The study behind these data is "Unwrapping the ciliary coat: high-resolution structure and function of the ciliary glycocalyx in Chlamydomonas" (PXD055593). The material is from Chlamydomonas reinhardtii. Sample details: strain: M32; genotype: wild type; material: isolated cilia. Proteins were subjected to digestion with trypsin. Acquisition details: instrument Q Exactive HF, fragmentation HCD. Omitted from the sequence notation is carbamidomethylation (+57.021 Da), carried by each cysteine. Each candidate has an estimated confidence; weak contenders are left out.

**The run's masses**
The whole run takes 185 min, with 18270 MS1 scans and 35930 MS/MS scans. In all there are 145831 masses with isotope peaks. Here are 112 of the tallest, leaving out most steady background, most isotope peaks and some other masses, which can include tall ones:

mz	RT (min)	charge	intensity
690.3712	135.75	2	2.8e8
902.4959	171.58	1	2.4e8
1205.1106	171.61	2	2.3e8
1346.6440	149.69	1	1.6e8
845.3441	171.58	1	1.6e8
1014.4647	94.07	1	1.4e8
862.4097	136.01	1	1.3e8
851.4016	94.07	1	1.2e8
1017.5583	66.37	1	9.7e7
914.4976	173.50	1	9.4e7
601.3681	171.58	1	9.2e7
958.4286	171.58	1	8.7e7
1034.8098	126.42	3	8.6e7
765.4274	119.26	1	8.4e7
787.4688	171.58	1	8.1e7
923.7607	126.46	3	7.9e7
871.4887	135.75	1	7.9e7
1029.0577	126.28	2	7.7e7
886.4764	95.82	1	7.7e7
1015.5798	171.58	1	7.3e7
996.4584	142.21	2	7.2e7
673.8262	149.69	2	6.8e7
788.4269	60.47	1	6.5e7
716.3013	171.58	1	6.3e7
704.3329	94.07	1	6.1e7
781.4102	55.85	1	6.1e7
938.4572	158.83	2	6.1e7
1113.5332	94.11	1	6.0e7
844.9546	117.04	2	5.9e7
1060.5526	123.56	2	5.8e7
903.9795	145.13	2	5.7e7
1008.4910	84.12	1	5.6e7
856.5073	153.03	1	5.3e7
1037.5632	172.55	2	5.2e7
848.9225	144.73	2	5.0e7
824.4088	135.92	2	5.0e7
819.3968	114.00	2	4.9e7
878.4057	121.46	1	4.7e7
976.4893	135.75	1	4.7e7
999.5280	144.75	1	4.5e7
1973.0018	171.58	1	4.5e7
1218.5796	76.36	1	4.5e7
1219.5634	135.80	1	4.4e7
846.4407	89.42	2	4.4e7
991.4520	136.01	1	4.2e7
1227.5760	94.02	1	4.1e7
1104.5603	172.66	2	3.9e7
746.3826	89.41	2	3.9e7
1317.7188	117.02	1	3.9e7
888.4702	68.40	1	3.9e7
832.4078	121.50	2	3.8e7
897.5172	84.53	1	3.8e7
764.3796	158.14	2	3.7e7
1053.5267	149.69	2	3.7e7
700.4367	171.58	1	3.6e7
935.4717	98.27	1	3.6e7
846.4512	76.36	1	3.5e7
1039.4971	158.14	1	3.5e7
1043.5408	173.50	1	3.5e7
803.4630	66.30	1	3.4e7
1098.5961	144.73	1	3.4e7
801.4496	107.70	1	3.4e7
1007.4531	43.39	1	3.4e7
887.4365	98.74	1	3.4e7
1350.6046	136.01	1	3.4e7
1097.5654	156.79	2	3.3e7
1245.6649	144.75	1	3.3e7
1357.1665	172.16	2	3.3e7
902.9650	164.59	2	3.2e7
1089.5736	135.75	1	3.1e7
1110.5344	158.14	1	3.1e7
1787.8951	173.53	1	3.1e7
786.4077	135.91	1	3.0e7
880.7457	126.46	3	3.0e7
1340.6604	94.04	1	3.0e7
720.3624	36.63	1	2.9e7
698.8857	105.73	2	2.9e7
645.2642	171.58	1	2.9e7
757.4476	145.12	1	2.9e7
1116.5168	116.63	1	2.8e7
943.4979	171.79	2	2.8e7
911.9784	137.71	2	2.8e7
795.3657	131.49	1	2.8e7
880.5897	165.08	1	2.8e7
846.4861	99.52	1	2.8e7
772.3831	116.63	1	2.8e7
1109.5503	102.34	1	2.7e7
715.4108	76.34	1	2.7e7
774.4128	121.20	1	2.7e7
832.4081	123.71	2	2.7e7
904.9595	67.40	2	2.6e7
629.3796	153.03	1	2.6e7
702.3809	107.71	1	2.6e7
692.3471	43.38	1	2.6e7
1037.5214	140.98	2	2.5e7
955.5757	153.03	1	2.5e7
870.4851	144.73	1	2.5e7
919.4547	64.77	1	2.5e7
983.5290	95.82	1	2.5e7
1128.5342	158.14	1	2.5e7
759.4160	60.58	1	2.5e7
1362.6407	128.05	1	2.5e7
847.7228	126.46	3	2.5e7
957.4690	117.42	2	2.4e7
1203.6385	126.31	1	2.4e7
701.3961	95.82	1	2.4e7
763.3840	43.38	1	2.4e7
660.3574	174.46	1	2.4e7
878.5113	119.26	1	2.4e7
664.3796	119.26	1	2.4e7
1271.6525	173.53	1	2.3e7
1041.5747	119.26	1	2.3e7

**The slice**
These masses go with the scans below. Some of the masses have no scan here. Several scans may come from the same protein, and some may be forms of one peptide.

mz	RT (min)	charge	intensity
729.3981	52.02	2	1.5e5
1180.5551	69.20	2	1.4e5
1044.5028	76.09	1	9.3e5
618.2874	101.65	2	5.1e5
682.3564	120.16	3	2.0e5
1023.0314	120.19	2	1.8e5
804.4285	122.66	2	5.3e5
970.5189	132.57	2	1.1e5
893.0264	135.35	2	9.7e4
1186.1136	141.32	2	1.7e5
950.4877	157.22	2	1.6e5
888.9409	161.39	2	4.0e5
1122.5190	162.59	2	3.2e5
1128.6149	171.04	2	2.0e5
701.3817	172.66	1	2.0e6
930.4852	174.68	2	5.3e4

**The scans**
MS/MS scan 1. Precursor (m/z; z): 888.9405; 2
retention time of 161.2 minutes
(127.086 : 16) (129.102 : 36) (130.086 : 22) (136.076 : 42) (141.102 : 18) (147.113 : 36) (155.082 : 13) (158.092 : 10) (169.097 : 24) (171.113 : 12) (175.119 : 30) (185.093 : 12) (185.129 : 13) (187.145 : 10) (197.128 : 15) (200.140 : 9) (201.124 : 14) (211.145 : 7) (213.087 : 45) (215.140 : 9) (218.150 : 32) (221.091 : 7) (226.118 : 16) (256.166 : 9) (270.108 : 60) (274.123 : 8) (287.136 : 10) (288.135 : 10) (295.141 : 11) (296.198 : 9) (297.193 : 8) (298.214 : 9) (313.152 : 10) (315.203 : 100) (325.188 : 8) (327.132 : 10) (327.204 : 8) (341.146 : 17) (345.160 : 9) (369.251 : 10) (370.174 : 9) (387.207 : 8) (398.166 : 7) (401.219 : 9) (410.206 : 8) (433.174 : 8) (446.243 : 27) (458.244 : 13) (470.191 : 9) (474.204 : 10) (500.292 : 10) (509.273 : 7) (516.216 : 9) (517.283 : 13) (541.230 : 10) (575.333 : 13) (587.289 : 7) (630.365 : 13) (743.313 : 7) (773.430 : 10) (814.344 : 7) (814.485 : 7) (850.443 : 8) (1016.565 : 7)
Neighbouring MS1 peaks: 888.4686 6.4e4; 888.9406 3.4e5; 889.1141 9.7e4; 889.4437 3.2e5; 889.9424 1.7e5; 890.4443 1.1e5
Proposed sequence: YGPDGAEAMAAILAMPAK (99%)
Annotation: 147.113 (y1), 218.150 (y2), 315.203 (y3), 446.243 (y4), 517.283 (y5), 630.365 (y6), 814.485 (y8), 1016.565 (y10), 221.091 (b2), 433.174 (b4), 129.102 (y1-H2O), 130.086 (y1-NH3), 200.140 (y2-H2O), 201.124 (y2-NH3), 297.193 (y3-H2O), 256.166 (int. AAI), 270.108 (int. GPD), 274.123 (int. AMA), 298.214 (int. AIL), 327.132 (int. GPDG), 341.146 (int. PDGA), 345.160 (int. AMAA), 369.251 (int. AAIL), 387.207 (int. MAAI), 470.191 (int. PDGAE), 541.230 (int. PDGAEA), 136.076 (imm(Y))

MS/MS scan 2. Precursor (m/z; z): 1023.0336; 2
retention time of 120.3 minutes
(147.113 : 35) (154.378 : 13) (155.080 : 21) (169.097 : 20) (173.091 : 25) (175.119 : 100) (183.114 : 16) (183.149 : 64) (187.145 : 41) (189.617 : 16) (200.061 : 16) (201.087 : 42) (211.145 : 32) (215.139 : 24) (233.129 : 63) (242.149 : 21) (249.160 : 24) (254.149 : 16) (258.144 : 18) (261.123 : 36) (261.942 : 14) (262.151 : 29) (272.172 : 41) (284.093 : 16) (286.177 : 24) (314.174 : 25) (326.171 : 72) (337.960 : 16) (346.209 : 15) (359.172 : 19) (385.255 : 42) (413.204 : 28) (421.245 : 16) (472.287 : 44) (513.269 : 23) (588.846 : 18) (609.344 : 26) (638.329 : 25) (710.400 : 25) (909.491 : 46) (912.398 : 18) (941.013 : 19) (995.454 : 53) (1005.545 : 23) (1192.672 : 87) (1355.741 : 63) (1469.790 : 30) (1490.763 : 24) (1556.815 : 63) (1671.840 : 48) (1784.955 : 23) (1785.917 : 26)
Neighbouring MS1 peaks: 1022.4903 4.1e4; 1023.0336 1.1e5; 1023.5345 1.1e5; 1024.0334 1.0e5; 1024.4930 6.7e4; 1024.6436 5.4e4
Proposed sequence: YPLDSNYGIIQATHSPLR (99%)
Annotation: 175.119 (y1), 385.255 (y3), 472.287 (y4), 609.344 (y5), 710.400 (y6), 909.491 (y8), 1192.672 (y11), 1355.741 (y12), 1469.790 (y13), 1556.815 (y14), 1671.840 (y15), 261.123 (b2), 1005.545 (y9-NH3), 233.129 (a2), 346.209 (a3), 155.080 (int. AT-H2O), 173.091 (int. AT), 183.149 (int. PL-CO), 211.145 (int. PL), 242.149 (int. IQ), 326.171 (int. PLD), 413.204 (int. PLDS)

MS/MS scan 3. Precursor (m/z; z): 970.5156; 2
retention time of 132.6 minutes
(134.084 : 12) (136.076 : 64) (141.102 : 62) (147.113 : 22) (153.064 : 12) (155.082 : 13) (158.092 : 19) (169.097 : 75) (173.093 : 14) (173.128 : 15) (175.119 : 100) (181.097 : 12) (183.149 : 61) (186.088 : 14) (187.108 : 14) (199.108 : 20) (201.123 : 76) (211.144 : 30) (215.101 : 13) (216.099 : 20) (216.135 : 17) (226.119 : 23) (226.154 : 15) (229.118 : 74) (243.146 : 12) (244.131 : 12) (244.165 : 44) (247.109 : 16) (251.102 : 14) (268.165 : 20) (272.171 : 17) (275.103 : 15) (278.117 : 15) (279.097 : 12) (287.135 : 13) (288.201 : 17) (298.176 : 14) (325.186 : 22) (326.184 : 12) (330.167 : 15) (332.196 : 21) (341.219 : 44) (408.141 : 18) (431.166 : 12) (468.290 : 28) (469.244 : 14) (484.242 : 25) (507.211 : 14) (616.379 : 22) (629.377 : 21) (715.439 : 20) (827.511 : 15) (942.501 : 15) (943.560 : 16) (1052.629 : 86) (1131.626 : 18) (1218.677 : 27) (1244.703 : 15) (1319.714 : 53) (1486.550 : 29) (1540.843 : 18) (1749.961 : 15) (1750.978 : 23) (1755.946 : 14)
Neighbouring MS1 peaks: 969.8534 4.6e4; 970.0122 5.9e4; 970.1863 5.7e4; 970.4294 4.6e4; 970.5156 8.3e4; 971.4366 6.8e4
Proposed sequence: VEYDITSSTEVVGTAVLR picked at isotope +1 (99%)
Annotation: 175.119 (y1), 288.201 (y2), 616.379 (y6), 715.439 (y7), 943.560 (y9), 1131.626 (y11), 1218.677 (y12), 1319.714 (y13), 229.118 (b2), 507.211 (b4), 158.092 (y1-NH3), 201.123 (a2), 330.167 (int. DIT), 408.141 (int. EYD), 136.076 (imm(Y))

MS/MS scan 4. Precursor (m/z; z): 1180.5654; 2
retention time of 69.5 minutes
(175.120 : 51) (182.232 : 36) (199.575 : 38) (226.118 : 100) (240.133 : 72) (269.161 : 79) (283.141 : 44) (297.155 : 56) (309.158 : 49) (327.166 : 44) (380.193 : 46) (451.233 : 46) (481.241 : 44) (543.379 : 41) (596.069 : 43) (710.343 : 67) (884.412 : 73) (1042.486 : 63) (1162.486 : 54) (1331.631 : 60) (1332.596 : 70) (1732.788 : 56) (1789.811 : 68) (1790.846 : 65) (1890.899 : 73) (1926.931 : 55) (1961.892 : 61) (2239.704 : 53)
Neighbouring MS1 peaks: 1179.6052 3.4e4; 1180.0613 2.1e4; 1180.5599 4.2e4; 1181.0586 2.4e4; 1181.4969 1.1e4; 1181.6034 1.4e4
Proposed sequence: GPAATATGGGSSITSTSASSPTSYSR picked at isotope +1 (90%)
Annotation: 175.120 (y1), 710.343 (y6), 884.412 (y8), 1042.486 (y10), 1331.631 (y13), 1732.788 (y18), 1789.811 (y19), 1890.899 (y20), 1961.892 (y21), 226.118 (b3), 297.155 (b4), 380.193 (b5-H2O), 451.233 (b6-H2O), 269.161 (a4), 240.133 (int. PAA)

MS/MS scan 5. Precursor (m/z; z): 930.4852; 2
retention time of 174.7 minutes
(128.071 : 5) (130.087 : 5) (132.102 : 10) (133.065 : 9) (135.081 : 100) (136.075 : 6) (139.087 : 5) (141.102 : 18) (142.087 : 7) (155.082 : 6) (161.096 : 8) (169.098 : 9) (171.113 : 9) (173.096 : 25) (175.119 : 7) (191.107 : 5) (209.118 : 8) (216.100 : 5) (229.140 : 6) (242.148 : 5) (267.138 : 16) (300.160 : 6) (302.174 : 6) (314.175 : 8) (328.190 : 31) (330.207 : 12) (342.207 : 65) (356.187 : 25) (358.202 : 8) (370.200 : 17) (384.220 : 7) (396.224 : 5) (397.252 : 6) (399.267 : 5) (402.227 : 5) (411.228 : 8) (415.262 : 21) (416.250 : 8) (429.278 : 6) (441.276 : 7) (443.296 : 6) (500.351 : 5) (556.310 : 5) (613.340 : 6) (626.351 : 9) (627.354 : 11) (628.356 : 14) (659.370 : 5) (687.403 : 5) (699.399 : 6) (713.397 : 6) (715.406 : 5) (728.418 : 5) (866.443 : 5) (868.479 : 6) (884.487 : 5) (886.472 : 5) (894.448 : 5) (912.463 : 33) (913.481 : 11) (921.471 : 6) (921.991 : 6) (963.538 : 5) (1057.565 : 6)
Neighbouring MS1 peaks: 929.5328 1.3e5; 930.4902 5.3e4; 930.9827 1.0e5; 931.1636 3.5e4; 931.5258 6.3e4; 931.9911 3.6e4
Proposed sequence: no reliable match

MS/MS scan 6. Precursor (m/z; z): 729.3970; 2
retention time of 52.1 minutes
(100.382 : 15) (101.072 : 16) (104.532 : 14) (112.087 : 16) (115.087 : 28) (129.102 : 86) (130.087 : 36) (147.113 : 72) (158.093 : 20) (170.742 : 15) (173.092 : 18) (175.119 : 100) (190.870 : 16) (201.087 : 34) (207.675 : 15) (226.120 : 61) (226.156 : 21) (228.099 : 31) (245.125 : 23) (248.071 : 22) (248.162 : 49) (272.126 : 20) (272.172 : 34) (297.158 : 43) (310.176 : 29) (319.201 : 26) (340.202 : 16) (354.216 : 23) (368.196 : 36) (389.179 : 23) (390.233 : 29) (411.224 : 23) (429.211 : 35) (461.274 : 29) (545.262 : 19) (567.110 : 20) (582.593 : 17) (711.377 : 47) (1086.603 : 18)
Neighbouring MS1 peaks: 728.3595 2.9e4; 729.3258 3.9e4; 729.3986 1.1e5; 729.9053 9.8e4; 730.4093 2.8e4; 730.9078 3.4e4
Proposed sequence: KPQAAVTTAEAAATK (90%)
Annotation: 147.113 (y1), 248.162 (y2), 319.201 (y3), 390.233 (y4), 461.274 (y5), 226.156 (b2), 354.216 (b3), 129.102 (y1-H2O), 130.087 (y1-NH3), 272.126 (int. AEA), 297.158 (int. PQA), 368.196 (int. PQAA), 101.072 (imm(Q))

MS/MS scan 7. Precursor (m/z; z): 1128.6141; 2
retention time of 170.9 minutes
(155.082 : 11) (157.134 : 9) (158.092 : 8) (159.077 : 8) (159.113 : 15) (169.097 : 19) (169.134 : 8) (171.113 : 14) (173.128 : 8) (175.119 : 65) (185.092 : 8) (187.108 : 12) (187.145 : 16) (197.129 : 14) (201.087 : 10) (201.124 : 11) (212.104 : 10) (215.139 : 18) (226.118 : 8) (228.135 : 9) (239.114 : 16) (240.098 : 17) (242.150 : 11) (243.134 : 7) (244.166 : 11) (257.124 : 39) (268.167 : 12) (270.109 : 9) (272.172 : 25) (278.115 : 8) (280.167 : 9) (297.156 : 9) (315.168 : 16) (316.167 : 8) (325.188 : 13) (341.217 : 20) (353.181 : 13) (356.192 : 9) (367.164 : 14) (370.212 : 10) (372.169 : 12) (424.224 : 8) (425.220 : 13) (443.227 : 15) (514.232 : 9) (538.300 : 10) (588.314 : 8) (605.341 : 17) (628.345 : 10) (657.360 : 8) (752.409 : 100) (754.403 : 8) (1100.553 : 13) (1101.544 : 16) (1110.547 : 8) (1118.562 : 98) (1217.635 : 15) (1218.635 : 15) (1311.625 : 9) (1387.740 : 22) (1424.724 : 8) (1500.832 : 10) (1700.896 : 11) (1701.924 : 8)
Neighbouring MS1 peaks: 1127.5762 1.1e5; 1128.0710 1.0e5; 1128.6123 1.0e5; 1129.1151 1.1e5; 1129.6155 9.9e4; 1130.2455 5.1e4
Proposed sequence: SVQQIAELGLVPPGDFPAVYR (99%)
Annotation: 175.119 (y1), 605.341 (y5), 752.409 (y6), 1118.562 (y10), 1217.635 (y11), 1387.740 (y13), 1500.832 (y14), 1700.896 (y16), 187.108 (b2), 315.168 (b3), 443.227 (b4), 158.092 (y1-NH3), 588.314 (y5-NH3), 1100.553 (y10-H2O), 1101.544 (y10-NH3), 657.360 (y12-NH3++), 169.097 (b2-H2O), 297.156 (b3-H2O), 425.220 (b4-H2O), 538.300 (b5-H2O), 159.113 (a2), 155.082 (int. PG), 169.134 (int. VP-CO), 171.113 (int. LG), 197.129 (int. VP), 201.087 (int. AE), 215.139 (int. EL-CO), 228.135 (int. VQ), 242.150 (int. QI), 243.134 (int. EL), 257.124 (int. QQ), 268.167 (int. PAV), 270.109 (int. PGD), 316.167 (int. FPA), 356.192 (int. VQQ), 367.164 (int. PPGD), 370.212 (int. QQI), 514.232 (int. PPGDF), 1218.635 (y11 iso1)

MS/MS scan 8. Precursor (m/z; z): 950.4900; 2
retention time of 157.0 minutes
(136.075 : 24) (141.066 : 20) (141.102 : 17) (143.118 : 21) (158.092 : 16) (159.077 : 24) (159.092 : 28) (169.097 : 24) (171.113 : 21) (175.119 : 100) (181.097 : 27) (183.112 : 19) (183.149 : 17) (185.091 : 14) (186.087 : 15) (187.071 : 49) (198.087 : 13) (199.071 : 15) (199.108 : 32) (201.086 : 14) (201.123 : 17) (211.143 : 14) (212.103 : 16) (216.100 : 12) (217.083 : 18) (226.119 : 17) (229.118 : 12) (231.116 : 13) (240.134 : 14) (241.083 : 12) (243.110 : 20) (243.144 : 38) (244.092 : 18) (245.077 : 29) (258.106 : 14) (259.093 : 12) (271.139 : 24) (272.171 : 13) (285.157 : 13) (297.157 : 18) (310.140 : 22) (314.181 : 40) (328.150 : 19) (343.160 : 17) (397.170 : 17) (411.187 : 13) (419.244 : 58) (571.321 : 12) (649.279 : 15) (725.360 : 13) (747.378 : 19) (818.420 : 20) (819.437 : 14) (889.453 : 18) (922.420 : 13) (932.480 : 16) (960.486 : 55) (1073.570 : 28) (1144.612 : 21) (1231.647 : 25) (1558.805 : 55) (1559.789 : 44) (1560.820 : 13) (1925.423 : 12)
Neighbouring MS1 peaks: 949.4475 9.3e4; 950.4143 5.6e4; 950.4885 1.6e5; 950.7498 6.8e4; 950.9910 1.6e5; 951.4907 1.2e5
Proposed sequence: GGGVAPTESALAAAAAADMLR (99%)
Annotation: 175.119 (y1), 419.244 (y3), 747.378 (y7), 818.420 (y8), 889.453 (y9), 960.486 (y10), 1073.570 (y11), 1144.612 (y12), 1231.647 (y13), 1558.805 (y16), 271.139 (b4), 158.092 (y1-NH3), 243.144 (a4), 258.106 (int. AAD), 285.157 (int. GGVA), 310.140 (int. PTE-H2O), 328.150 (int. PTE)

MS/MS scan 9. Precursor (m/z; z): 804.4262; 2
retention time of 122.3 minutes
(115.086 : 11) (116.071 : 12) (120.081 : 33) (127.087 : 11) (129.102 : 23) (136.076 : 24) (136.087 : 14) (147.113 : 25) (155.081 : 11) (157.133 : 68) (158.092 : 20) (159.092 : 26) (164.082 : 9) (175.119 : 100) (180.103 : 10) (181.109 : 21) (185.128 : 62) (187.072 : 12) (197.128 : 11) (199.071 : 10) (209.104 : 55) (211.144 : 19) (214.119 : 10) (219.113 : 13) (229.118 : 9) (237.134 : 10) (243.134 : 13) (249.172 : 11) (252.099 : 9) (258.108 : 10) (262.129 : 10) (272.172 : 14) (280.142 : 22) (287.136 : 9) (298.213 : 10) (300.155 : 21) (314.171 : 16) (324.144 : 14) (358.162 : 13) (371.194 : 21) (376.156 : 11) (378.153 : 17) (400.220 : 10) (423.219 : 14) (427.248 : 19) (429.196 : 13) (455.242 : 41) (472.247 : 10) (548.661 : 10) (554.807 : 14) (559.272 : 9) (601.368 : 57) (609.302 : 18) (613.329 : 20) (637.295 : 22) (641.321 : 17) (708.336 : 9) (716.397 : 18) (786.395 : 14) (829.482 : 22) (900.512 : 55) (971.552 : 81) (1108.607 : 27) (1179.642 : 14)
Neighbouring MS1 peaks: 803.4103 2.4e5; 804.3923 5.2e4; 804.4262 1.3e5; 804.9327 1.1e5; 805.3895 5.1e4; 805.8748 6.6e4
Proposed sequence: ALEDAHAALDLALER (99%)
Annotation: 175.119 (y1), 601.368 (y5), 716.397 (y6), 829.482 (y7), 900.512 (y8), 971.552 (y9), 1108.607 (y10), 554.807 (y10++), 1179.642 (y11), 185.128 (b2), 314.171 (b3), 429.196 (b4), 637.295 (b6), 708.336 (b7), 158.092 (y1-NH3), 287.136 (y2-NH3), 400.220 (y3-NH3), 157.133 (a2), 609.302 (a6), 181.109 (int. AH-CO), 187.072 (int. DA), 209.104 (int. AH), 229.118 (int. LD), 243.134 (int. LE), 280.142 (int. AHA), 298.213 (int. LAL), 300.155 (int. ALD), 358.162 (int. LED), 371.194 (int. AALD)

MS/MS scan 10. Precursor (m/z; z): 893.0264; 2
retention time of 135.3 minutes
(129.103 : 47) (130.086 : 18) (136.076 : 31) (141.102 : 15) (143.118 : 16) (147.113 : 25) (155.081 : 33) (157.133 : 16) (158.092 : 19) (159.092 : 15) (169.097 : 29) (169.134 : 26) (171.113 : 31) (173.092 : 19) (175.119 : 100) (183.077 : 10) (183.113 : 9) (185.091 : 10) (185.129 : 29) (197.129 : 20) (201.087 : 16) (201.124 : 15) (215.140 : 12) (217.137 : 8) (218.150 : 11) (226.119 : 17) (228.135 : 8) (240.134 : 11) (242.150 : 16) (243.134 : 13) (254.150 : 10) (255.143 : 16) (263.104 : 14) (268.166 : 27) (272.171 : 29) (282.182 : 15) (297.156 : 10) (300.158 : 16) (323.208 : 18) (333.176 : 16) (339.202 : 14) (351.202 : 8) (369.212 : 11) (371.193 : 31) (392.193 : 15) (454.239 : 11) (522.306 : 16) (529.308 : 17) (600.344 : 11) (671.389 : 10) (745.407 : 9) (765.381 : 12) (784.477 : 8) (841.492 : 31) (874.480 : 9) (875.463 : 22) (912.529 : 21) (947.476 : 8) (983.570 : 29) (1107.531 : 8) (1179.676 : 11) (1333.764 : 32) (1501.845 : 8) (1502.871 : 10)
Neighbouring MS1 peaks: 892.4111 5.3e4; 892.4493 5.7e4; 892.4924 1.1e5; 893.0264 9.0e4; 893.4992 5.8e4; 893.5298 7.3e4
Proposed sequence: VALPAPGPVAAGLAAPGTVR (99%)
Annotation: 175.119 (y1), 529.308 (y5), 600.344 (y6), 671.389 (y7), 784.477 (y8), 841.492 (y9), 912.529 (y10), 983.570 (y11), 1179.676 (y13), 1333.764 (y15), 1501.845 (y17), 171.113 (b2), 158.092 (y1-NH3), 143.118 (a2), 226.119 (int. APG), 240.134 (int. AAP), 242.150 (int. VAA), 254.150 (int. GPV), 268.166 (int. PVA), 282.182 (int. ALP), 297.156 (int. AAPG), 339.202 (int. PVAA), 351.202 (int. PGPV)

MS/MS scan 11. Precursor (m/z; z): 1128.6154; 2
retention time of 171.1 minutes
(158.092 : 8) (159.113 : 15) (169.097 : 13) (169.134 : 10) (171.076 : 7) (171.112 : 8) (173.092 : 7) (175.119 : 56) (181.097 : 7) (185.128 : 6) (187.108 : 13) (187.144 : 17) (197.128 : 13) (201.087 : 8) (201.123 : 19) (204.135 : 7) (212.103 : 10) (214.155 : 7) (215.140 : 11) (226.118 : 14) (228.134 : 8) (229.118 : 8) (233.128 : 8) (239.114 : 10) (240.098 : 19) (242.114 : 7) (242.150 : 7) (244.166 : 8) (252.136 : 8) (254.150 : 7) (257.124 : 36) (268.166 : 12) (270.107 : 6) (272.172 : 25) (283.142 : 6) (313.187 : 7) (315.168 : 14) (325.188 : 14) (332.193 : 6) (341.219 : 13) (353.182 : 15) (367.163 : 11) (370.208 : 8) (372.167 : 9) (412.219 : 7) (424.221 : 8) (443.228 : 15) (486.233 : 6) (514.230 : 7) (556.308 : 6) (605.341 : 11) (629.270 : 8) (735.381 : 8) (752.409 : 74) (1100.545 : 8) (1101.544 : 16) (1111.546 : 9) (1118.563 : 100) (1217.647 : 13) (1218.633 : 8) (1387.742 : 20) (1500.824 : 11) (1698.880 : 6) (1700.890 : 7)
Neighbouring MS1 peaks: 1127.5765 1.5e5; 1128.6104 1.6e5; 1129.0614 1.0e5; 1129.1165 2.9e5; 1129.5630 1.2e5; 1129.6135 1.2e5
Same precursor as scan 7 and at about the same time. Recurring here: scan 7's b4, y1, y5, y6, y10, y13, y14 and y16.
Proposed sequence: SVQQIAELGLVPPGDFPAVYR (99%)
Annotation: 175.119 (y1), 605.341 (y5), 752.409 (y6), 1118.563 (y10), 1387.742 (y13), 1500.824 (y14), 1700.890 (y16), 187.108 (b2), 315.168 (b3), 443.228 (b4), 556.308 (b5), 158.092 (y1-NH3), 735.381 (y6-NH3), 1100.545 (y10-H2O), 1101.544 (y10-NH3), 169.097 (b2-H2O), 159.113 (a2), 169.134 (int. VP-CO), 171.112 (int. LG), 173.092 (int. AE-CO), 185.128 (int. IA), 197.128 (int. VP), 201.087 (int. AE), 214.155 (int. QI-CO), 228.134 (int. VQ), 242.150 (int. QI), 252.136 (int. PPG), 257.124 (int. QQ), 268.166 (int. PAV), 270.107 (int. PGD), 313.187 (int. QIA), 367.163 (int. PPGD), 370.208 (int. QQI), 514.230 (int. PPGDF)

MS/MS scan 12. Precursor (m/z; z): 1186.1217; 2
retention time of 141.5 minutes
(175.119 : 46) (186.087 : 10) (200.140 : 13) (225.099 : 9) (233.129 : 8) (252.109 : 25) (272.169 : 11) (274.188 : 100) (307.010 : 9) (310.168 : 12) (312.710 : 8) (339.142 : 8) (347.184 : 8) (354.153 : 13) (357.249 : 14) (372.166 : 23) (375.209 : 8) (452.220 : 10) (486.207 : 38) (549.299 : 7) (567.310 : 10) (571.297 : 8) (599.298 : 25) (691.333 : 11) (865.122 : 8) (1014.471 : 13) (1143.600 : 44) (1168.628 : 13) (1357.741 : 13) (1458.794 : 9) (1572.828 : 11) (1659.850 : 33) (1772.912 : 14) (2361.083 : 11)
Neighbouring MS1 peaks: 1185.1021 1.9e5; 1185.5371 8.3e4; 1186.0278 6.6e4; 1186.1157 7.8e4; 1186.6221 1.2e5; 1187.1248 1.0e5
Proposed sequence: FSHNLLSNTLTPELINSTDVR (99%)
Annotation: 175.119 (y1), 274.188 (y2), 691.333 (y6), 1143.600 (y10), 1357.741 (y12), 1458.794 (y13), 1572.828 (y14), 1659.850 (y15), 1772.912 (y16), 372.166 (b3), 486.207 (b4), 599.298 (b5), 354.153 (b3-H2O), 571.297 (a5), 225.099 (int. SH), 252.109 (int. HN), 339.142 (int. SHN), 567.310 (int. PELIN)

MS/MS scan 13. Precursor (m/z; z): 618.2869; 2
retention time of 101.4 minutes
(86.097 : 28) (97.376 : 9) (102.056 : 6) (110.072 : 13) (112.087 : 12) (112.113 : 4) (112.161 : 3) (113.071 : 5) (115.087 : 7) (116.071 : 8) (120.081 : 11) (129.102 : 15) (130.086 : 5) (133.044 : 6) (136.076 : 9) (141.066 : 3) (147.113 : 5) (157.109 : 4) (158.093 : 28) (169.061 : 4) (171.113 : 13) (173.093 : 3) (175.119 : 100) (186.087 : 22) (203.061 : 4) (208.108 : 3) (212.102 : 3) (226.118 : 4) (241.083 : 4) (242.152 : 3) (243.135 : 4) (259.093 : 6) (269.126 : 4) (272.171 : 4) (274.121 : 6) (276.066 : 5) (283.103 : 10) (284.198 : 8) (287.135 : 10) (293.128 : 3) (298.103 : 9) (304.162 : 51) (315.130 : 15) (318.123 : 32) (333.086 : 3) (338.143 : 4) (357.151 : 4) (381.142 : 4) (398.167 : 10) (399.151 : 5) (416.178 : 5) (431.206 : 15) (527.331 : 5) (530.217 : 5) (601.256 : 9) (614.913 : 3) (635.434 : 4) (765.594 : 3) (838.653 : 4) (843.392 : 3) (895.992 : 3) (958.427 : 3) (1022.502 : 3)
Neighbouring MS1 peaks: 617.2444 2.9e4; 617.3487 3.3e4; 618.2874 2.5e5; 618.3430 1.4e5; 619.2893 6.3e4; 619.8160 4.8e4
Proposed sequence: no reliable match

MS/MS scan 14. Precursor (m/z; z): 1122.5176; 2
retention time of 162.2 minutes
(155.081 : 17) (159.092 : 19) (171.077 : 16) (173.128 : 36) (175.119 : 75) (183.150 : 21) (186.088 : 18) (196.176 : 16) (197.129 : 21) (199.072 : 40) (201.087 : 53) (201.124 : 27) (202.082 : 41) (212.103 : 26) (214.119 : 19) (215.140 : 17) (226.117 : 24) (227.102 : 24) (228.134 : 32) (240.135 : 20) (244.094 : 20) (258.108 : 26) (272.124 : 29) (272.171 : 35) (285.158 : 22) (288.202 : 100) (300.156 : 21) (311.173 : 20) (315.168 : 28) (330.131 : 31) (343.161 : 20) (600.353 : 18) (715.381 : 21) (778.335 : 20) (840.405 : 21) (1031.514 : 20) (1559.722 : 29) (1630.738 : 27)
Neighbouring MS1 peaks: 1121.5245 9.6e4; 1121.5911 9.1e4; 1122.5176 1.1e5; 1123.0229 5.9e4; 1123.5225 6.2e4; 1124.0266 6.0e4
Proposed sequence: AEEAAAAAGEAAAEAEEAVEDLR (90%)
Annotation: 175.119 (y1), 288.202 (y2), 1031.514 (y9), 1559.722 (y15), 1630.738 (y16), 201.087 (b2), 330.131 (b3), 214.119 (int. AAA), 258.108 (int. AGE), 272.124 (int. EAA), 285.158 (int. AAAA), 300.156 (int. EAV), 343.161 (int. EAAA)

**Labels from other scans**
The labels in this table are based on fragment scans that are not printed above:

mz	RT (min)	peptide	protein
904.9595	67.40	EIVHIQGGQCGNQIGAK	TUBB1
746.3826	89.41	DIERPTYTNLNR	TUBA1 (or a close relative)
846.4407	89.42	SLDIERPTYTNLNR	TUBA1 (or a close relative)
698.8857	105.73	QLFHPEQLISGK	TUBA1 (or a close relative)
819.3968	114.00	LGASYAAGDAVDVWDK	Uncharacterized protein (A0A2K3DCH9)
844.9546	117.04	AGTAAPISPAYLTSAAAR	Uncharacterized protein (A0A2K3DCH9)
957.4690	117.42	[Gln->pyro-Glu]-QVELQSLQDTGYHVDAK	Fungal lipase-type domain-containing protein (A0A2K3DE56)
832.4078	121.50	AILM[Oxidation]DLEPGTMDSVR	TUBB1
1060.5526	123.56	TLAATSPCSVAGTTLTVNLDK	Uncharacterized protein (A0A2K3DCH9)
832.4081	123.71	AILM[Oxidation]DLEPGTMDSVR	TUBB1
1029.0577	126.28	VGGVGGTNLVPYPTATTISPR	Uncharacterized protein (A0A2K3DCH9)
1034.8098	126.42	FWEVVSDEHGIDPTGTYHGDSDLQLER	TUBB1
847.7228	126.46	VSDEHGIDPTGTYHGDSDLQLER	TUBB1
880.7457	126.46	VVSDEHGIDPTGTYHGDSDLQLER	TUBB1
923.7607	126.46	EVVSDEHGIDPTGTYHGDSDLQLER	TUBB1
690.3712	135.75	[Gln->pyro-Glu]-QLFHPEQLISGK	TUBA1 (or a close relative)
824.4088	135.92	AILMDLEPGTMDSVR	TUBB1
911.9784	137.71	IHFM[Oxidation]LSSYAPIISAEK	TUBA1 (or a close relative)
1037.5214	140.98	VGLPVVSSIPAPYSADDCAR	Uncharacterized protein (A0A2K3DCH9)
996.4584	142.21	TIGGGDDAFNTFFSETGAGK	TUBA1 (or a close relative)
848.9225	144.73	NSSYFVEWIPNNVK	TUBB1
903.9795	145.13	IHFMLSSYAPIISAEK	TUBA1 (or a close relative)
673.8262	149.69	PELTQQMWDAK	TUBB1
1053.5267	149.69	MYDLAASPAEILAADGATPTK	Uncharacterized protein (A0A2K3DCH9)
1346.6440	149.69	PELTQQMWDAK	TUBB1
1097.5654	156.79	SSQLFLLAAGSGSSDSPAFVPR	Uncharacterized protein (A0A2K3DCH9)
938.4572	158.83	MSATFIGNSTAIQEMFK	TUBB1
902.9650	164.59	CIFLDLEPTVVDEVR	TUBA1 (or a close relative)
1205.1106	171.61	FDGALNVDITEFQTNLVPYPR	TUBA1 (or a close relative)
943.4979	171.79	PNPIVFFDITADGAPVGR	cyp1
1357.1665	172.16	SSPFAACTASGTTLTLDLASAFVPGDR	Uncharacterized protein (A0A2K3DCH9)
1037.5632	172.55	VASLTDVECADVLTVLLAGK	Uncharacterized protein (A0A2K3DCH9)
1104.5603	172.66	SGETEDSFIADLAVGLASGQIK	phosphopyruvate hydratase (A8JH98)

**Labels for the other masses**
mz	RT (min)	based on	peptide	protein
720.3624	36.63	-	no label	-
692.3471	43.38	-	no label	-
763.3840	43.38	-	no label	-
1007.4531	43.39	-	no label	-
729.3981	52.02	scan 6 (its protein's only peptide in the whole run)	KPQAAVTTAEAAATK	Flagellar associated protein (A0A2K3D3H6) (rests on one peptide)
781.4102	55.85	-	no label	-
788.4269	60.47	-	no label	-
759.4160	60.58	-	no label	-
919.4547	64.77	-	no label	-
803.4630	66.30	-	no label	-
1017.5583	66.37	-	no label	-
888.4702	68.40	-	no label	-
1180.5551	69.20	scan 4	GPAATATGGGSSITSTSASSPTSYSR picked at isotope +1	Uncharacterized protein (A0A2K3DGY1)
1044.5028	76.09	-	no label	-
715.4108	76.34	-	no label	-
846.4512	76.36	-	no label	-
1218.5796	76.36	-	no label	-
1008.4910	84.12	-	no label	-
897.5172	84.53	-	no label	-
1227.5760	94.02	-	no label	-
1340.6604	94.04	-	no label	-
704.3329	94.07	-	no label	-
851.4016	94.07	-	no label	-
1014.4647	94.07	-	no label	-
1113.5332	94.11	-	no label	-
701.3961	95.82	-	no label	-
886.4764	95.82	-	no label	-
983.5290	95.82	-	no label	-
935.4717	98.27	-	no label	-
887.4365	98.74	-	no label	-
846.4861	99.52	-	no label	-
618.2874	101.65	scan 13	no label	-
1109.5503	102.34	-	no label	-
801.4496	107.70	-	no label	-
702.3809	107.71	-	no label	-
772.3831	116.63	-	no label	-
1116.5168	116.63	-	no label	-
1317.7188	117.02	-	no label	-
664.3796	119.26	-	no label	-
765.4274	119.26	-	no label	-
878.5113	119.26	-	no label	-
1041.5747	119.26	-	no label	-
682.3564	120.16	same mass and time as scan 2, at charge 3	YPLDSNYGIIQATHSPLR	Uncharacterized protein (A0A2K3DGY1)
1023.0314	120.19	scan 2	YPLDSNYGIIQATHSPLR	Uncharacterized protein (A0A2K3DGY1)
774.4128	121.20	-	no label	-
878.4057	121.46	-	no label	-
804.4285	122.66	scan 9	ALEDAHAALDLALER	Uncharacterized protein (A0A2K3DGY1)
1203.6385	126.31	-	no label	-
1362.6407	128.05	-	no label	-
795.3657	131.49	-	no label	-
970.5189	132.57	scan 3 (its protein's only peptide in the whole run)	VEYDITSSTEVVGTAVLR picked at isotope +1	Flagellar associated protein (A0A2K3D3H6) (rests on one peptide)
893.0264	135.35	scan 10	VALPAPGPVAAGLAAPGTVR	Cyclic nucleotide-binding domain-containing protein (A0A2K3DLJ1)
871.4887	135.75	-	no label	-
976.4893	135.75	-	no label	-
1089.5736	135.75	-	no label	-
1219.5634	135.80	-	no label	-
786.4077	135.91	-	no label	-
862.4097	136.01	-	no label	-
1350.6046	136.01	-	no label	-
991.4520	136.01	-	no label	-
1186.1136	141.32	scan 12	FSHNLLSNTLTPELINSTDVR	Uncharacterized protein (A0A2K3CSS5)
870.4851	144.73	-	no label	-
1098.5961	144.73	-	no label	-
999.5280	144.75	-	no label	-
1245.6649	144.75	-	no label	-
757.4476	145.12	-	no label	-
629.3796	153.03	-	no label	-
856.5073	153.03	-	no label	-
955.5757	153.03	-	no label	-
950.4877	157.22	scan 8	GGGVAPTESALAAAAAADMLR	Cyclic nucleotide-binding domain-containing protein (A0A2K3DLJ1)
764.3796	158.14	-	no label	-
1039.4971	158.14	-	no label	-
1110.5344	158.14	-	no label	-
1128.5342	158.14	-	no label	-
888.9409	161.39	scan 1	YGPDGAEAMAAILAMPAK	Uncharacterized protein (A0A2K3CSS5)
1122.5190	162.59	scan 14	AEEAAAAAGEAAAEAEEAVEDLR	Uncharacterized protein (A0A2K3DGY1)
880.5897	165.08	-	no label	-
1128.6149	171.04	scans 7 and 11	SVQQIAELGLVPPGDFPAVYR	Uncharacterized protein (A0A2K3DGY1)
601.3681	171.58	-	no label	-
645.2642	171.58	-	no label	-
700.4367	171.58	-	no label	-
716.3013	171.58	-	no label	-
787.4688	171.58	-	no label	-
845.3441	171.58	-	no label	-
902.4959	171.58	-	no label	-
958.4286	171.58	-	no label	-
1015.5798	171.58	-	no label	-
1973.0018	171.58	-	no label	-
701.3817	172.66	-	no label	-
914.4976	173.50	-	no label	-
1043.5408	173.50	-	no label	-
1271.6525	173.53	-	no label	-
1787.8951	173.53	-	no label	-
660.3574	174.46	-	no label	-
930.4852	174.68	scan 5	no label	-

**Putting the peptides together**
- Scans 1 and 12: 2 peptides of Uncharacterized protein (CHLRE_16g650450v5, A0A2K3CSS5). These scans cover residues 46-66 and 167-184 of its 233 residues.
- Scans 2, 4, 7, 9, 11 and 14: 5 peptides of Uncharacterized protein (CHLRE_08g367250v5, A0A2K3DGY1). These scans cover residues 396-410, 445-467, 1011-1028, 1051-1076 and 1279-1299 of its 1631 residues.
- Scans 3 and 6: 2 peptides of Flagellar associated protein (CHLRE_12g497450v5, A0A2K3D3H6). These scans cover residues 9-23 and 518-535 of its 601 residues.
- Scans 8 and 10: 2 peptides of Cyclic nucleotide-binding domain-containing protein (CHLRE_07g354650v5, A0A2K3DLJ1). These scans cover residues 1937-1957 and 2656-2675 of its 3624 residues.